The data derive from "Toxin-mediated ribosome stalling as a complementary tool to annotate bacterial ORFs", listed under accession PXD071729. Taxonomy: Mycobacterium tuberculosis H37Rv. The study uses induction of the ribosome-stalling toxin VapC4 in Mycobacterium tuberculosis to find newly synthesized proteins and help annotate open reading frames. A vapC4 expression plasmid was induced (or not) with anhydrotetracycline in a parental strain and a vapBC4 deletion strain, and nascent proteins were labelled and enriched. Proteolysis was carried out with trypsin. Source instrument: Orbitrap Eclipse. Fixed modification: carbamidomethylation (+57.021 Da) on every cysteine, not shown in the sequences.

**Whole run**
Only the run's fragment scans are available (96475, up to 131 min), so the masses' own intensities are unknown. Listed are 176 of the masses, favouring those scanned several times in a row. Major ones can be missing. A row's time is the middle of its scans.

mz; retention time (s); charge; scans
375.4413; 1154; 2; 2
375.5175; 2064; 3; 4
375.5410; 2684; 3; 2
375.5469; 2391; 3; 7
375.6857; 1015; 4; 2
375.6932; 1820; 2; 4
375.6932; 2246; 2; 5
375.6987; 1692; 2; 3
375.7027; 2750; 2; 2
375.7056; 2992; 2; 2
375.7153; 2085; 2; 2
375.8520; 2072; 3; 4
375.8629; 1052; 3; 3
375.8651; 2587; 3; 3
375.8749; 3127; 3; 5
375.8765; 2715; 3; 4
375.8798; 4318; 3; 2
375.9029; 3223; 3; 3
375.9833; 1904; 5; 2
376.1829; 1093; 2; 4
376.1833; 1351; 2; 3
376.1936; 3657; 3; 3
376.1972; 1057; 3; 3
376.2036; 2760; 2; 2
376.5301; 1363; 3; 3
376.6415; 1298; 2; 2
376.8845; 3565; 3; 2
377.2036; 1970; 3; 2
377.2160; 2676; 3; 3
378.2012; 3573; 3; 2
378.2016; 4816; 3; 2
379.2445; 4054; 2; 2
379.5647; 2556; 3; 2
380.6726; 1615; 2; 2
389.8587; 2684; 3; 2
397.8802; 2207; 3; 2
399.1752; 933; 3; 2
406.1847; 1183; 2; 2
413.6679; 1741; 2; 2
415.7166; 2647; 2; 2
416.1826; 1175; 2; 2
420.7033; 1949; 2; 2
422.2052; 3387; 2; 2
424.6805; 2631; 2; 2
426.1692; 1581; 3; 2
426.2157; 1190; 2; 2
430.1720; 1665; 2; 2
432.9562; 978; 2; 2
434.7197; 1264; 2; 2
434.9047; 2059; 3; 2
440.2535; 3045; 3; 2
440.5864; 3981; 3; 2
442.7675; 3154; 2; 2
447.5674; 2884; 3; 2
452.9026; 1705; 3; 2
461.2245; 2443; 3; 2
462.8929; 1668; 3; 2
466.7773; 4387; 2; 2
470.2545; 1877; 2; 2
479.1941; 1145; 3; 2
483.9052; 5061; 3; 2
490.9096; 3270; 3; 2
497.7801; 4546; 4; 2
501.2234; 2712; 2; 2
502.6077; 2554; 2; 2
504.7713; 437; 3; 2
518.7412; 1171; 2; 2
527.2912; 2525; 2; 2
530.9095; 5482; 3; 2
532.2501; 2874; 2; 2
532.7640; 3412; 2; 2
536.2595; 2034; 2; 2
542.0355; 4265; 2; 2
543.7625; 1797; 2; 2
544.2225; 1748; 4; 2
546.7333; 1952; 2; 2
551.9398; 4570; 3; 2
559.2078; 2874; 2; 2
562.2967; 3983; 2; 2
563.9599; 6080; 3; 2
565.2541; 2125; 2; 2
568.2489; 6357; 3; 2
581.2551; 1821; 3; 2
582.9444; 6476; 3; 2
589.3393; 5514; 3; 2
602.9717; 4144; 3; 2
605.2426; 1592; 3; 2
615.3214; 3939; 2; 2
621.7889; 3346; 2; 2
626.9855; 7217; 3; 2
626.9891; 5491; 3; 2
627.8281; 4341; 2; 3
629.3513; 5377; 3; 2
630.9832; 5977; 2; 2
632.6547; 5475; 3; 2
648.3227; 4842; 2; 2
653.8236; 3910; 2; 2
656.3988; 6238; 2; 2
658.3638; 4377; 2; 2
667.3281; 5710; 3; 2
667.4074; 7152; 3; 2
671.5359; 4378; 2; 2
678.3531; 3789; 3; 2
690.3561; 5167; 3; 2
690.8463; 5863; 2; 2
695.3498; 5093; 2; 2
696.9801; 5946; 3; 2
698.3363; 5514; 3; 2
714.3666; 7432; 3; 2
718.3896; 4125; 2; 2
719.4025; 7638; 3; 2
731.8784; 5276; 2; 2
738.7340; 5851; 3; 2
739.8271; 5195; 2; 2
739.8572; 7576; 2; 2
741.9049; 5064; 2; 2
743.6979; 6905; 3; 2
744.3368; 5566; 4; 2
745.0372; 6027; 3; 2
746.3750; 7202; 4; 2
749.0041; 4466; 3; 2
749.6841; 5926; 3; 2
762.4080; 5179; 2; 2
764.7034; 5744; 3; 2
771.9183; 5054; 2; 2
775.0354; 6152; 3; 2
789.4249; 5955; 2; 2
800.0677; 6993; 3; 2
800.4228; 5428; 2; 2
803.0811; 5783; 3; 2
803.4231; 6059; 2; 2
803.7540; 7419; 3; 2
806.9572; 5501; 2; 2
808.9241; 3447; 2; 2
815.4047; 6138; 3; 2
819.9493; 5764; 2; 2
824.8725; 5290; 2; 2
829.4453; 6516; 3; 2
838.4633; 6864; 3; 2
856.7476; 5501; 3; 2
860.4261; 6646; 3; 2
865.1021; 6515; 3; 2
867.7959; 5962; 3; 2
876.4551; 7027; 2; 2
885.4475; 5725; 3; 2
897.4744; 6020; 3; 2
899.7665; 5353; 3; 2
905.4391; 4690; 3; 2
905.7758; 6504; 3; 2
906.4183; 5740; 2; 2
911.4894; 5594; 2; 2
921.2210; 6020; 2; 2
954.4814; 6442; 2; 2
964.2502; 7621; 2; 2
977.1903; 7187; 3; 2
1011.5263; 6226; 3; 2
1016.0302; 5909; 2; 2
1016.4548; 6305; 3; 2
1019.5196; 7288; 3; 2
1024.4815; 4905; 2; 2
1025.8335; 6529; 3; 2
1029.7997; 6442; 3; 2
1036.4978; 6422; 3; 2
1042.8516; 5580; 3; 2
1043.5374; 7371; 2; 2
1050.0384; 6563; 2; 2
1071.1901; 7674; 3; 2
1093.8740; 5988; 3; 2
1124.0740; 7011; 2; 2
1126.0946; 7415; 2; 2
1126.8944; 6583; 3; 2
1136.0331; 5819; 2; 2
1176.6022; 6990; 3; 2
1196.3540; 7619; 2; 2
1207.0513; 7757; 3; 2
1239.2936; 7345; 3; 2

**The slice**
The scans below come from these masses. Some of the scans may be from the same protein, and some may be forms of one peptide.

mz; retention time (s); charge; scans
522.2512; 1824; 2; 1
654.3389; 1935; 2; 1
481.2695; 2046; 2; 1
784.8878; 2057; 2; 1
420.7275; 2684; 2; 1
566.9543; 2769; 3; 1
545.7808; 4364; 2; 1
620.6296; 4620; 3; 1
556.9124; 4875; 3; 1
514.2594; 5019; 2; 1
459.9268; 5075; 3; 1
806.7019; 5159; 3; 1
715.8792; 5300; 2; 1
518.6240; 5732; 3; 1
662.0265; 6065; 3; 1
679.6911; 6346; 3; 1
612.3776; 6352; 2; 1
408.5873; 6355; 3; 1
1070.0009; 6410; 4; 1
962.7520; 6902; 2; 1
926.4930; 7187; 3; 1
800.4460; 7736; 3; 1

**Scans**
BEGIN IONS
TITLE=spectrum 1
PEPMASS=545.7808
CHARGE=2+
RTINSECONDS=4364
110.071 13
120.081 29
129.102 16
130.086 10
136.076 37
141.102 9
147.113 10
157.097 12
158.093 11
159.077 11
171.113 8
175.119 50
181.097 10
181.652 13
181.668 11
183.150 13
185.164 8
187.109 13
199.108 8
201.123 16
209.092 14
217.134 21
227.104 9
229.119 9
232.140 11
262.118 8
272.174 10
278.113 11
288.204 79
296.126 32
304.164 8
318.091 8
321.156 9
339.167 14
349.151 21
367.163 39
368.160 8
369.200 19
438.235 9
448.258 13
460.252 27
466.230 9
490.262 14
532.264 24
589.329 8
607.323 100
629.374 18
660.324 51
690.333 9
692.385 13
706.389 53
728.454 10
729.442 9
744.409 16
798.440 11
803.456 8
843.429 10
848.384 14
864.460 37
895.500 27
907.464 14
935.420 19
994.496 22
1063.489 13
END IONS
Top candidate: EPSAVFGDLR (99%)
Fragment assignments:
ion	m/z
imm F	120.081
y(1)-NH3	158.093
internal SA	159.077
internal AV	171.113
y(1)	175.119
a(2)	199.108
internal DL-CO	201.123
b(2)-H2O	209.092
b(2)	227.104
internal DL	229.119
y(2)	288.204
b(3)-H2O	296.126
y(5)++	304.164
b(4)-H2O	367.163
y(4)	460.252
b(5)-H2O	466.230
y(5)	607.323
y(6)	706.389
y(8)	864.460

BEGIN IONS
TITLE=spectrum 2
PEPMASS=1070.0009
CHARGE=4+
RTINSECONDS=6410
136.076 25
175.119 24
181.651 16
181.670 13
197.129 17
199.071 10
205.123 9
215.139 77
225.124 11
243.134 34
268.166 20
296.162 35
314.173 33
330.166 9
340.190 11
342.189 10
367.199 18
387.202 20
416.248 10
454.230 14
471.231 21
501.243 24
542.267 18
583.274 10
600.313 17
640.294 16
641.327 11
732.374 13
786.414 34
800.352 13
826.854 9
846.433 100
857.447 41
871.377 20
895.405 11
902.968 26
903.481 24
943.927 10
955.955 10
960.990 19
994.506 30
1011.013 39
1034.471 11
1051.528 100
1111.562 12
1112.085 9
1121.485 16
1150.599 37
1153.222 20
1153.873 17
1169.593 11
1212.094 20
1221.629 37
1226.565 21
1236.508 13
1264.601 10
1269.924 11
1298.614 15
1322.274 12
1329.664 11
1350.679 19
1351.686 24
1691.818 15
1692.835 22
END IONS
Top candidate: ELAASEGYPLEHCYAYSDSITDLPMLEAVGHASVVNPDR (90%)
Fragment assignments:
ion	m/z
imm Y	136.076
y(1)	175.119
a(2)	215.139
b(2)-H2O	225.124
b(2)	243.134
b(3)-H2O	296.162
b(3)	314.173
internal ITD	330.166
internal PLE	340.190
b(4)-H2O	367.199
y(3)	387.202
b(5)-H2O	454.230
internal PMLE	471.231
y(4)	501.243
internal PMLEA	542.267
b(6)-H2O	583.274
y(5)	600.313
b(7)-H2O	640.294
y(7)	786.414
y(16)++	846.433
y(8)	857.447
y(17)++	902.968
y(9)	994.506
y(19)++	1011.013
y(10)	1051.528
y(11)	1150.599
y(23)++	1212.094
y(12)	1221.629
b(34)+++	1226.565
y(13)	1350.679
y(13) M+1	1351.686

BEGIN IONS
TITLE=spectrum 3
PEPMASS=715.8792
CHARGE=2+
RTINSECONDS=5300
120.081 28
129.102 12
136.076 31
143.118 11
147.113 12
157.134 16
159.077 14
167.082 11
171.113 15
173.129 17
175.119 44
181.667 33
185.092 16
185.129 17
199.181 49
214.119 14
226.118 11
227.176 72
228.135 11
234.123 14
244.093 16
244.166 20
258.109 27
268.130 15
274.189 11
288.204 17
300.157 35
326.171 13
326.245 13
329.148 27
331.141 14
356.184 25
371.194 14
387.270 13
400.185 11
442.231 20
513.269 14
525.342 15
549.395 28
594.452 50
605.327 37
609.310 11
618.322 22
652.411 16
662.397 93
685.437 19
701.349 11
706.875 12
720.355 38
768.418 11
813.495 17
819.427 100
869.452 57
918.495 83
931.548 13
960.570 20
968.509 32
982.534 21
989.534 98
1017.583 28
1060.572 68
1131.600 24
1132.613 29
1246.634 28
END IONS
Top candidate: LADAAAVVDTLSER (99%)
Fragment assignments:
ion	m/z
a(2)	157.134
y(1)	175.119
b(2)	185.129
internal AAA	214.119
internal ADA	258.109
b(3)	300.157
internal ADAA	329.148
b(4)	371.194
b(5)	442.231
b(6)	513.269
y(5)	605.327
precursor-H2O++	706.875
y(6)	720.355
y(7)	819.427
y(8)	918.495
y(9)	989.534
y(10)	1060.572
y(11)	1131.600
y(11) M+1	1132.613
y(12)	1246.634

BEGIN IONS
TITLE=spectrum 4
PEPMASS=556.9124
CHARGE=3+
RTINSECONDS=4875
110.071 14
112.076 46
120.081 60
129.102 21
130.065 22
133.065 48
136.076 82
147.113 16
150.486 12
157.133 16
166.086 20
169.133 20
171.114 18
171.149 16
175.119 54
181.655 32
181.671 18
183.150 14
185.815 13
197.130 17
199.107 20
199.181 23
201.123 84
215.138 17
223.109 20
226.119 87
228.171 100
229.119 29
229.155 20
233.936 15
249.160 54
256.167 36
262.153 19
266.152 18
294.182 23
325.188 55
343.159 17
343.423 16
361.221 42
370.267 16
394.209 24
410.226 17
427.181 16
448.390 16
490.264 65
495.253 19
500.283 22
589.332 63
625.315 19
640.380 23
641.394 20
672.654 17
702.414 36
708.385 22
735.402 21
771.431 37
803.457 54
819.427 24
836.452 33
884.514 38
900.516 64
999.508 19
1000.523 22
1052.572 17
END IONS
Top candidate: no reliable match

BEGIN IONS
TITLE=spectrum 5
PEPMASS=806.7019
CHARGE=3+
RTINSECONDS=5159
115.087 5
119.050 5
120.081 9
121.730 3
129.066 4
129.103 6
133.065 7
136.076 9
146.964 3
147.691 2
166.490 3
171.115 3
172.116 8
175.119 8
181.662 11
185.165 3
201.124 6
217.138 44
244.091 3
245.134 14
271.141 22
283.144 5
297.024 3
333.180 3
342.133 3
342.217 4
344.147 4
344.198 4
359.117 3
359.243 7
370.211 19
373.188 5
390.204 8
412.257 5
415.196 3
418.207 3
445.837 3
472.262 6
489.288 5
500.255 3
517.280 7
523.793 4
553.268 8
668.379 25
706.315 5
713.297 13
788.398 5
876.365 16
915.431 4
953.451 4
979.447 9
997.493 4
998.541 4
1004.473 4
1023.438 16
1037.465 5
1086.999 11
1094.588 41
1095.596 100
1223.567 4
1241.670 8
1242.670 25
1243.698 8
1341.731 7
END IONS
Top candidate: MIVEDGKYTGEVAFYCYGEGK isolated at M+2 (90%)
Fragment assignments:
ion	m/z
imm F	120.081
y(1)-H2O	129.103
imm Y	136.076
a(2)	217.138
b(2)	245.134
y(3)	333.180
internal VED	344.147
b(3)	344.198
y(4)	390.204
y(5)	553.268
y(6)	713.297
y(7)	876.365
y(8)	1023.438
b(11)	1223.567

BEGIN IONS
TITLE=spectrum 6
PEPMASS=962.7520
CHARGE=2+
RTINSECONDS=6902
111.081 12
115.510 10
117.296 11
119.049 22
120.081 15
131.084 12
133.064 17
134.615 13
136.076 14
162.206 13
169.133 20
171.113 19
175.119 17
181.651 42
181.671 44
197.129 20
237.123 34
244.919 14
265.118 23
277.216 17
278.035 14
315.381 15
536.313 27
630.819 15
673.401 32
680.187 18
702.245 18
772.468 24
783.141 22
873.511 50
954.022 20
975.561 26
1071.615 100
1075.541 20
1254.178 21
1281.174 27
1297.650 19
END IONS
Top candidate: no peptide assigned

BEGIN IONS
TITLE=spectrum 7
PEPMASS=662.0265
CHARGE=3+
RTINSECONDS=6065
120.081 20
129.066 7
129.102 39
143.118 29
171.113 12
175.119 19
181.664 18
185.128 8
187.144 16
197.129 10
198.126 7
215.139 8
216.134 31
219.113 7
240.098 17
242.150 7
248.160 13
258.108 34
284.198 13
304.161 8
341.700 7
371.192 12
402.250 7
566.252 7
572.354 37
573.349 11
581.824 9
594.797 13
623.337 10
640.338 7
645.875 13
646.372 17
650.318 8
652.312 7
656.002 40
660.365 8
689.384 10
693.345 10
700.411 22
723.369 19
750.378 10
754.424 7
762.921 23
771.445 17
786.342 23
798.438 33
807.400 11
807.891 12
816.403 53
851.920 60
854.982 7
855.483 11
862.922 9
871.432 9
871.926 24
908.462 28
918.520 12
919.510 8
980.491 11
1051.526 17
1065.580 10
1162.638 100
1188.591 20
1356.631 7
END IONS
Top candidate: SSTLAFSKPFFAQGLLNR (99%)
Fragment assignments:
ion	m/z
imm F	120.081
y(1)	175.119
b(3)-H2O	258.108
b(4)-H2O	371.192
y(3)	402.250
y(5)	572.354
y(10)++	581.824
y(11)++	645.875
y(11)++ M+1	646.372
y(12)++	689.384
y(6)	700.411
y(7)-NH3	754.424
y(13)++	762.921
y(7)	771.445
y(14)++	798.438
y(15)++	854.982
y(15)++ M+1	855.483
y(8)	918.520
y(9)	1065.580
y(10)	1162.638
Further peaks fit a co-eluting peptide: GLLAGESGIHALEDEFVTK [z=3] - b(2) 171.113, y(2) 248.160, b(3) 284.198, y(5) 623.337, y(8) 980.491, y(9) 1051.526, y(10) 1188.591

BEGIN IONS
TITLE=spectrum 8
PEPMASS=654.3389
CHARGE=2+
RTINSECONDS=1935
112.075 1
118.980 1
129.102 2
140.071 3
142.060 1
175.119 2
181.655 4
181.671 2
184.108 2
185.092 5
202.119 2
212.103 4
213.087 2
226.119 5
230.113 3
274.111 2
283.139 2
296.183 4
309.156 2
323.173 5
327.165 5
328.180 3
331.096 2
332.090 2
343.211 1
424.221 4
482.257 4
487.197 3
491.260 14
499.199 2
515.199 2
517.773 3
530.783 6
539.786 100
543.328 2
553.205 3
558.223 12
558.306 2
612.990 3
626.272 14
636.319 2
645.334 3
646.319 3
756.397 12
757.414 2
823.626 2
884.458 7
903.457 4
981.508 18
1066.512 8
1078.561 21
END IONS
Top candidate: QTPPQTPGGTAPR (99%)
Fragment assignments:
ion	m/z
y(1)	175.119
a(2)	202.119
b(2)-H2O	212.103
b(2)-NH3	213.087
internal PQ	226.119
b(2)	230.113
b(3)-H2O	309.156
internal PPQ	323.173
b(3)	327.165
y(7)++	328.180
y(3)	343.211
b(4)	424.221
y(10)-H2O++	482.257
y(10)++	491.260
y(11)-H2O++	530.783
y(11)++	539.786
y(6)	558.306
precursor-H2O++	645.334
y(8)	756.397
y(9)	884.458
y(10)	981.508
y(11)	1078.561

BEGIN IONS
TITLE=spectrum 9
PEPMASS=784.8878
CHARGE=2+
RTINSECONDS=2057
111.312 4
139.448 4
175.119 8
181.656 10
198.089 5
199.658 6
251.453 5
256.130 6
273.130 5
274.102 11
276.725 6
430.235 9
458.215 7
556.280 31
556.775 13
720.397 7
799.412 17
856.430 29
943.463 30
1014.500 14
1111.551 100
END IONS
Top candidate: LASGEPASGPASNSPAR (90%)
Fragment assignments:
ion	m/z
y(1)	175.119
internal PAS	256.130
internal SGE	274.102
y(12)++	556.280
y(8)	799.412
y(9)	856.430
y(10)	943.463
y(11)	1014.500
y(12)	1111.551

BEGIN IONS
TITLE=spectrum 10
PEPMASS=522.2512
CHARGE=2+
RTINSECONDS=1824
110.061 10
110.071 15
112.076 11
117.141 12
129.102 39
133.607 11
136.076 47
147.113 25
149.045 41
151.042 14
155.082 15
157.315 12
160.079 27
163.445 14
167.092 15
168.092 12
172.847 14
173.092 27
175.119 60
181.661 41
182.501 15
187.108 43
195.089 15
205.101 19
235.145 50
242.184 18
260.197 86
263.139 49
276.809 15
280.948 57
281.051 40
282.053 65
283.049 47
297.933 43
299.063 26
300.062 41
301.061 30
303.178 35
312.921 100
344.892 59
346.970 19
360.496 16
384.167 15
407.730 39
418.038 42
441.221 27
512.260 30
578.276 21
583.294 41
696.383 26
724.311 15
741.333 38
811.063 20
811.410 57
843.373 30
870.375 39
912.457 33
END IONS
Top candidate: MTDLAAHER (99%)
Fragment assignments:
ion	m/z
imm H	110.071
y(1)	175.119
a(2)	205.101
y(3)	441.221
y(4)	512.260
y(5)	583.294
y(6)	696.383
y(7)	811.410
y(8)	912.457

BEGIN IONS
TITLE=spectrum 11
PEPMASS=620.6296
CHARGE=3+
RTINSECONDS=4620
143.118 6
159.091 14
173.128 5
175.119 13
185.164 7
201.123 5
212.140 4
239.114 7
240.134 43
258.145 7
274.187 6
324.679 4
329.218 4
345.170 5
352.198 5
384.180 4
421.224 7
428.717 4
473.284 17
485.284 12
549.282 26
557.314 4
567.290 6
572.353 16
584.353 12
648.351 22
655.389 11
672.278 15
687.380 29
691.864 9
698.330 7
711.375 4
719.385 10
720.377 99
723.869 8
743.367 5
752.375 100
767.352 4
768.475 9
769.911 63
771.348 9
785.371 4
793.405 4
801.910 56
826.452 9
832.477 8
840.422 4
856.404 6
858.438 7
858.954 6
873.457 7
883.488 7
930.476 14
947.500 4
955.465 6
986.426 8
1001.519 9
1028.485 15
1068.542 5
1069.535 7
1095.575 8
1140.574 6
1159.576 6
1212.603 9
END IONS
Top candidate: THLTNMCAGWDVAQVR isolated at M+1 (99%)
Fragment assignments:
ion	m/z
imm W	159.091
y(1)	175.119
b(2)	239.114
y(2)	274.187
b(3)	352.198
y(7)-NH3++	428.717
y(4)	473.284
b(5)-H2O	549.282
b(5)	567.290
y(5)	572.353
y(6)	687.380
b(6)	698.330
y(7)	873.457
y(8)	930.476
b(9)	986.426
y(9)	1001.519

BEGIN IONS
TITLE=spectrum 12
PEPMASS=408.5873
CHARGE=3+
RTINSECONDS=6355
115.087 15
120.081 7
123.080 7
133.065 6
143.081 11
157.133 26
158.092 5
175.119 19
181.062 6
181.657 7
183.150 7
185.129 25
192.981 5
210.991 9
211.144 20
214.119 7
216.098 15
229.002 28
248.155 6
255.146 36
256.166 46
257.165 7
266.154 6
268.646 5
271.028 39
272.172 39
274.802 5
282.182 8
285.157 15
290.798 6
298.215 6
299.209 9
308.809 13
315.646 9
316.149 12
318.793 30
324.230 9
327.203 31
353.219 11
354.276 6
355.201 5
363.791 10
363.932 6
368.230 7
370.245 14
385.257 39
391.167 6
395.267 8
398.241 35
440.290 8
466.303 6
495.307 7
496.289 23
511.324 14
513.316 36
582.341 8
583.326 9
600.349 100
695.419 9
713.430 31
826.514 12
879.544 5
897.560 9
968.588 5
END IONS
Top candidate: AALAALLSQLPR (99%)
Fragment assignments:
ion	m/z
a(2)	115.087
b(2)	143.081
internal AL-CO	157.133
y(1)-NH3	158.092
y(1)	175.119
internal LP-CO	183.150
internal AL	185.129
internal LP	211.144
internal SQ	216.098
y(2)-NH3	255.146
b(3)	256.166
y(4)++	257.165
y(2)	272.172
internal ALL	298.215
a(4)	299.209
b(4)	327.203
y(3)-NH3	368.230
a(5)	370.245
y(3)	385.257
b(5)	398.241
y(4)-H2O	495.307
y(4)-NH3	496.289
b(6)	511.324
y(4)	513.316
y(5)-H2O	582.341
y(5)-NH3	583.326
y(5)	600.349
y(6)-H2O	695.419
y(6)	713.430
y(7)	826.514
y(8)-H2O	879.544
y(8)	897.560
y(9)	968.588

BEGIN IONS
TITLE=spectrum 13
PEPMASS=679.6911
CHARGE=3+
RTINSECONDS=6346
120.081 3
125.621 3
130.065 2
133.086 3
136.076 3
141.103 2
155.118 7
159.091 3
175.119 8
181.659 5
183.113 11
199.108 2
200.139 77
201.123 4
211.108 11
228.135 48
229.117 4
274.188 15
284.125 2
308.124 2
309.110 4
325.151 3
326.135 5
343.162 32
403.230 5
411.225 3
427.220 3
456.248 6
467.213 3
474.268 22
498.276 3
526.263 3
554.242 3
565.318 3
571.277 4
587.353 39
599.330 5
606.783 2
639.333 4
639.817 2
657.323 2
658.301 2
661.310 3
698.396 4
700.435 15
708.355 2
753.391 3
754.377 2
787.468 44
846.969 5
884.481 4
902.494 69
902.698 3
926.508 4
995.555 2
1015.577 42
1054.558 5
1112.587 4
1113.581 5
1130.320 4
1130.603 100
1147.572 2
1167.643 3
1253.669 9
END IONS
Top candidate: GATDPTLDVLQDLVTVHSR (90%)
Fragment assignments:
ion	m/z
y(1)	175.119
y(4)	498.276
y(5)	599.330
y(6)	698.396
y(15)++	846.969
y(8)	926.508
y(9)	1054.558
y(10)	1167.643
Further peaks fit a co-eluting peptide: NLDLDSIIAEVR [z=2] - b(2) 228.135, y(2) 274.188, b(3) 343.162, y(3) 403.230, b(4) 456.248, y(4) 474.268, b(5) 571.277, y(5) 587.353, b(6) 658.301, y(6) 700.435, y(7) 787.468, y(8) 902.494, y(9) 1015.577, y(10) 1130.603

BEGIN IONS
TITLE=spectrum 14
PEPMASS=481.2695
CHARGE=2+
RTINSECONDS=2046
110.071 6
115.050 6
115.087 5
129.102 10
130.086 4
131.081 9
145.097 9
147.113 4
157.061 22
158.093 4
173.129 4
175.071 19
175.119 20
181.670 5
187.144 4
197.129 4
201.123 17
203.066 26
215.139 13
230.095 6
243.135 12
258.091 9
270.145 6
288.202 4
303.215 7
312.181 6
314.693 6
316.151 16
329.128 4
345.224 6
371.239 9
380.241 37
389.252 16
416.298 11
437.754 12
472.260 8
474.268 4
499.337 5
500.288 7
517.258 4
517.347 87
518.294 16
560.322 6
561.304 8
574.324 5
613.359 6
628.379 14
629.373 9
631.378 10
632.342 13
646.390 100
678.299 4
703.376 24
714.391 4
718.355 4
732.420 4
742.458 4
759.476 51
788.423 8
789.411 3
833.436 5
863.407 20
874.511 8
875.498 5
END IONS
Top candidate: SDLETLRK (99%)
Fragment assignments:
ion	m/z
y(1)-H2O	129.102
y(1)-NH3	130.086
y(1)	147.113
a(2)	175.071
internal TL-CO	187.144
internal TL-H2O	197.129
b(2)	203.066
internal TL	215.139
internal LE	243.135
y(2)	303.215
y(5)-H2O++	314.693
b(3)	316.151
y(6)-H2O++	371.239
y(6)++	380.241
y(3)	416.298
y(7)++	437.754
precursor-H2O++	472.260
y(4)-H2O	499.337
y(4)	517.347
y(5)-H2O	628.379
y(5)	646.390
y(6)	759.476

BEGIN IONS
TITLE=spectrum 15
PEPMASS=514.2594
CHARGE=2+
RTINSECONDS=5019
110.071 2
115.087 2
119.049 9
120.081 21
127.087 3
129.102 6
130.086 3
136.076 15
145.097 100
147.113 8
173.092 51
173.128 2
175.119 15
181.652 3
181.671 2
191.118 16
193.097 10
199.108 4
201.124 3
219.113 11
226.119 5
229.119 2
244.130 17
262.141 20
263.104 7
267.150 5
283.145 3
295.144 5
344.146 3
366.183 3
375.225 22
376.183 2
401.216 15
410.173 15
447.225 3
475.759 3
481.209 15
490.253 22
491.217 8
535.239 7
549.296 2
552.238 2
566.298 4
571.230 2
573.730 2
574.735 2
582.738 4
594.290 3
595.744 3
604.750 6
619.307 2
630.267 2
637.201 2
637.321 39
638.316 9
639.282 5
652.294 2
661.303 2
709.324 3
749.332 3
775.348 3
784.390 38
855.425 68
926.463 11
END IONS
Top candidate: TAAFFDLDK (99%)
Fragment assignments:
ion	m/z
imm F	120.081
y(1)-H2O	129.102
y(1)-NH3	130.086
a(2)	145.097
y(1)	147.113
b(2)	173.092
internal AF-CO	191.118
internal DL-CO	201.124
internal AF	219.113
b(3)-H2O	226.119
internal DL	229.119
b(3)	244.130
y(2)	262.141
internal FD	263.104
internal FF-CO	267.150
internal FF	295.144
internal DLD	344.146
internal AFF	366.183
y(3)	375.225
internal FFD	410.173
internal AFFD	481.209
y(4)	490.253
internal FDLD	491.217
y(5)-H2O	619.307
y(5)	637.321
y(6)	784.390
y(7)	855.425
y(8)	926.463

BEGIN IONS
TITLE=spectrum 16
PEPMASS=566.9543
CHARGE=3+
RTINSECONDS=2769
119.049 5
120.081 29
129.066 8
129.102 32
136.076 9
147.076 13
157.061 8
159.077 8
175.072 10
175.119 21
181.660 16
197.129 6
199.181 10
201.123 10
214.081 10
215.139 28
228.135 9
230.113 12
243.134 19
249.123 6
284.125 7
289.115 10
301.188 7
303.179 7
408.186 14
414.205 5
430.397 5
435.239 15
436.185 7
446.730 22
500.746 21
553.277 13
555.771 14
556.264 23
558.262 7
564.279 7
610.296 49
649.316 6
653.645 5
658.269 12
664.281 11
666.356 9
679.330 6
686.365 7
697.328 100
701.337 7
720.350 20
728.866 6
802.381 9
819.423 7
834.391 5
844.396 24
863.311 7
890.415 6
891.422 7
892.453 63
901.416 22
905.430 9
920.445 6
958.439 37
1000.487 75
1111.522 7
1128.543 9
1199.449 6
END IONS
Top candidate: LETGAVQPTTHEPYR (99%)
Fragment assignments:
ion	m/z
imm Y	136.076
y(1)	175.119
a(2)	215.139
internal GAV	228.135
internal TGA	230.113
b(2)	243.134
y(3)	435.239
y(8)++	500.746
y(9)-H2O++	555.771
y(9)-NH3++	556.264
y(4)	564.279
y(5)	701.337
y(13)-NH3++	720.350
y(13)++	728.866
y(6)	802.381
y(8)	1000.487
y(9)-NH3	1111.522
y(9)	1128.543

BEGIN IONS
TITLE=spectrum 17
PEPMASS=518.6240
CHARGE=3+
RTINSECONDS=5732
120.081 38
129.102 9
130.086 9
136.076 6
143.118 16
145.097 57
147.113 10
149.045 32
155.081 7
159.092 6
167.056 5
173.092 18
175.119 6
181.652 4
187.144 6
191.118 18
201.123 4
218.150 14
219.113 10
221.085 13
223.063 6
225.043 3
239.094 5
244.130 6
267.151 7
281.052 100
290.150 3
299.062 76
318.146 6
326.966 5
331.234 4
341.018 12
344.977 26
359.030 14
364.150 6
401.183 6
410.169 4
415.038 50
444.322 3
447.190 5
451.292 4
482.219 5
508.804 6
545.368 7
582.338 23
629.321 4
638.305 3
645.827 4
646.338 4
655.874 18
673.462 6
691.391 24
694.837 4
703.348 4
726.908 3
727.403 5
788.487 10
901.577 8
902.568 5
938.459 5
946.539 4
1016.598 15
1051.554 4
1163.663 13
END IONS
Relative to scan 15, this peptide measures about 526.35 Da heavier. Recurring here: that scan's b(2), b(3) and y(1). Moved by the same mass: scan 15's y(2) to 788.487 (y(7) here), y(3) to 901.577 (y(8) here), y(4) to 1016.598 (y(9) here), y(5) to 1163.663 (y(10) here).
Top candidate: TAAFFDLDKTIIAK (99%)
Fragment assignments:
ion	m/z
imm F	120.081
y(1)-H2O	129.102
y(1)-NH3	130.086
a(2)	145.097
y(1)	147.113
b(2)-H2O	155.081
b(2)	173.092
y(2)-NH3	201.123
y(2)	218.150
b(3)	244.130
internal AAF	290.150
y(3)	331.234
internal FFD	410.169
y(4)	444.322
y(8)++	451.292
y(9)++	508.804
y(5)	545.368
y(10)++	582.338
y(11)++	655.874
y(6)	673.462
y(12)++	691.391
y(13)++	726.908
y(13)++ M+1	727.403
y(7)	788.487
y(8)	901.577
y(9)	1016.598
y(10)	1163.663

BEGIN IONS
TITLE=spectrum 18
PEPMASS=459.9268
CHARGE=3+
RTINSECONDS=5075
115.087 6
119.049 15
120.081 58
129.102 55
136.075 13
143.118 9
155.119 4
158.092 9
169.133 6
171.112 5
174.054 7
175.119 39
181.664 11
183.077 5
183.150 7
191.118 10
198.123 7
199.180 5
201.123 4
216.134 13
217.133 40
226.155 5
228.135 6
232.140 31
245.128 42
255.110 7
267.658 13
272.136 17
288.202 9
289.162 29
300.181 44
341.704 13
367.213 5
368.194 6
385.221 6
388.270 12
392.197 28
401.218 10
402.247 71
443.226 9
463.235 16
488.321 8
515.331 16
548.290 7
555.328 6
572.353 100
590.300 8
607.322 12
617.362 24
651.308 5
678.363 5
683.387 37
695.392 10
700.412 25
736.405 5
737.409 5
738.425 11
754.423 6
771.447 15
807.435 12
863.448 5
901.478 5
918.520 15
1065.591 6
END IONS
Against scan 7, this peptide measures about 606.30 Da lighter. Recurring here: that scan's y(1), y(3), y(5), y(6), y(7), y(8) and y(9).
Top candidate: SKPFFAQGLLNR (95%) or KSPFFAQGLLNR (5%)
The peaks leave doubt about the order of one residue pair.
Fragment assignments (top candidate):
ion	m/z
imm F	120.081
internal GL-CO	143.118
y(1)-NH3	158.092
internal GL	171.112
y(1)	175.119
b(2)-H2O	198.123
b(2)	216.134
internal PF-CO	217.133
internal KP	226.155
internal LN	228.135
internal PF	245.128
y(2)-NH3	272.136
y(2)	289.162
y(3)-NH3	385.221
internal PFF	392.197
y(3)	402.247
b(4)-NH3	443.226
internal PFFA	463.235
y(4)	515.331
y(5)-NH3	555.328
y(5)	572.353
b(5)-NH3	590.300
b(5)	607.322
b(6)	678.363
y(6)-NH3	683.387
y(6)	700.412
y(7)-NH3	754.423
y(7)	771.447
b(8)	863.448
y(8)-NH3	901.478
y(8)	918.520
y(9)	1065.591

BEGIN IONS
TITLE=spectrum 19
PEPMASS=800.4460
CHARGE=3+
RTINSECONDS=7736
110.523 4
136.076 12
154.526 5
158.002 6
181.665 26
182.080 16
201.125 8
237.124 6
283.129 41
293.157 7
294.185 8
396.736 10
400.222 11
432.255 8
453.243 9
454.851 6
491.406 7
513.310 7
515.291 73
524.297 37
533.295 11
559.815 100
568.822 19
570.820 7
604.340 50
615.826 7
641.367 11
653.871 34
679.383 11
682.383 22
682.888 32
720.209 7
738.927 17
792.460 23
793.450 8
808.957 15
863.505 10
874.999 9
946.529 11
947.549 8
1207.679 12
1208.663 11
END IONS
Top candidate: IPAPSAAAIATTAAVGISALAAGAVTY (90%)
Fragment assignments:
ion	m/z
imm Y	136.076
y(1)	182.080
y(2)	283.129
y(4)	453.243
b(8)	679.383
b(9)	792.460
b(10)	863.505
b(11)-H2O	946.529
b(14)	1207.679

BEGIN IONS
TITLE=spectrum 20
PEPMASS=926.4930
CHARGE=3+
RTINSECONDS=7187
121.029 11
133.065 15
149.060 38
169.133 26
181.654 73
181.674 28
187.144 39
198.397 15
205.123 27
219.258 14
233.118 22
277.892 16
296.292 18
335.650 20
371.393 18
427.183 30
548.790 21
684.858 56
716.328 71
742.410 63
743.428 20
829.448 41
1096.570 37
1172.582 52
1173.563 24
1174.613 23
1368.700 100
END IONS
Top candidate: TIPFENLDPLLGVPVDDLSPQALADK (60%) or something else (40%)
Fragment assignments:
ion	m/z
a(2)	187.144
internal PVDD	427.183
y(13)++	684.858
internal PFENLD	716.328
y(7)	742.410
y(8)	829.448
y(11)	1172.582
y(13)	1368.700

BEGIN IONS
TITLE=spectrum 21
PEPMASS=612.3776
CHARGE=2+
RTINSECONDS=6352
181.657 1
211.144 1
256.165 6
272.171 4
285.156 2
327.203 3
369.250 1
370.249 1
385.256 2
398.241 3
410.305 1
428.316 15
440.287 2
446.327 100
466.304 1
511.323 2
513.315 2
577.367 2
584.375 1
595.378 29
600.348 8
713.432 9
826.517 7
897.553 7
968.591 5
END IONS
Same neutral mass as scan 12, in a different charge state and at about the same time. The peaks in common include scan 12's y(2), y(3), y(4), y(5), y(6), y(7), y(8) and y(9).
Top candidate: AALAALLSQLPR (99%)
Fragment assignments:
ion	m/z
b(3)	256.165
y(2)	272.171
b(4)	327.203
internal LAAL	369.250
a(5)	370.249
y(3)	385.256
b(5)	398.241
b(6)	511.323
y(4)	513.315
y(5)	600.348
y(6)	713.432
y(7)	826.517
y(8)	897.553
y(9)	968.591

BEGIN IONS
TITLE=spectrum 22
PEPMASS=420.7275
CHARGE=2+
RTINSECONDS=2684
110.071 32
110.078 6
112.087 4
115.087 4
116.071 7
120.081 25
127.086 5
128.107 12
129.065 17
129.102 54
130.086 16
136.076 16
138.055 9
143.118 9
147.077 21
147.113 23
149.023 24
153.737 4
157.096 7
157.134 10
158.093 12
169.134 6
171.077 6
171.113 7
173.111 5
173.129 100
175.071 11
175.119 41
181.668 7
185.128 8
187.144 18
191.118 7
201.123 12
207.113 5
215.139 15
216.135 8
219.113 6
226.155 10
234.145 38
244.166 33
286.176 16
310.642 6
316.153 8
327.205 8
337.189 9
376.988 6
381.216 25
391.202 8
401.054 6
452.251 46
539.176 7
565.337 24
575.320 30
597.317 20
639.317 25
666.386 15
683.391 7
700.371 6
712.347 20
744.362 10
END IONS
Top candidate: SSTLAFSK (99%)
Fragment assignments:
ion	m/z
imm F	120.081
y(1)-H2O	129.102
y(1)-NH3	130.086
a(2)	147.077
y(1)	147.113
b(2)	175.071
y(2)-H2O	216.135
y(2)	234.145
internal TLA	286.176
y(3)	381.216
y(4)	452.251
y(5)	565.337
y(6)	666.386

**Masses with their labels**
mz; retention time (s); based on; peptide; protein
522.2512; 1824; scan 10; MTDLAAHER; Possible transcriptional regulatory protein (Probably MarR-family) (P71699)
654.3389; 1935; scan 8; QTPPQTPGGTAPR; Rv3661
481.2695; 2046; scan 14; SDLETLRK; Possible transcriptional regulatory protein (Probably MarR-family) (P71699)
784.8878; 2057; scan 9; LASGEPASGPASNSPAR; Possible transcriptional regulatory protein (Probably MarR-family) (P71699)
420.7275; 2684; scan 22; SSTLAFSK; Rv3661
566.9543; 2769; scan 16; LETGAVQPTTHEPYR; nat
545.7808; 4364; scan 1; EPSAVFGDLR; Rv1514c
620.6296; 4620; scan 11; THLTNMCAGWDVAQVR isolated at M+1; Rv3661
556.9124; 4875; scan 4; unknown; -
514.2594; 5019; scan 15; TAAFFDLDK; Rv3661
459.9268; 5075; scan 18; SKPFFAQGLLNR; Rv3661
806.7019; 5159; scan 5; MIVEDGKYTGEVAFYCYGEGK isolated at M+2; Rv3661
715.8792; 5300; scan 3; LADAAAVVDTLSER; nat
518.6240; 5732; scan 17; TAAFFDLDKTIIAK; Rv3661
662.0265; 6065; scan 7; SSTLAFSKPFFAQGLLNR; Rv3661
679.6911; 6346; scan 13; GATDPTLDVLQDLVTVHSR; nat
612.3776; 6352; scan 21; AALAALLSQLPR; Possible transcriptional regulatory protein (Probably MarR-family) (P71699)
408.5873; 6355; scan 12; AALAALLSQLPR; Possible transcriptional regulatory protein (Probably MarR-family) (P71699)
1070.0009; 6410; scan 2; ELAASEGYPLEHCYAYSDSITDLPMLEAVGHASVVNPDR; Rv3661
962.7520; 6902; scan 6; unknown; -
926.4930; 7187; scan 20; TIPFENLDPLLGVPVDDLSPQALADK (uncertain); nat, if the peptide is right
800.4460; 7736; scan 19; IPAPSAAAIATTAAVGISALAAGAVTY; Rv3661

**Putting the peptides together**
- Scans 2, 5, 7, 8, 11, 15, 17, 18, 19 and 22: 10 peptides of Probable phosphatase Rv3661 (Rv3661, P9WGJ1). These scans cover residues 11-23, 26-57, 85-100, 161-181, 187-225 and 251-277 of its 287 residues.
- Scans 3, 13 and 16: 3 peptides of Arylamine N-acetyltransferase (nat, P9WJI5). These scans cover residues 16-34, 141-155 and 239-252 of its 283 residues. Scan 20 may belong here too.
- Scans 9, 10, 12, 14 and 21: 4 peptides of Possible transcriptional regulatory protein (Probably MarR-family) (Rv0042c, P71699). These scans cover residues 102-110, 162-181 and 189-205 of its 208 residues.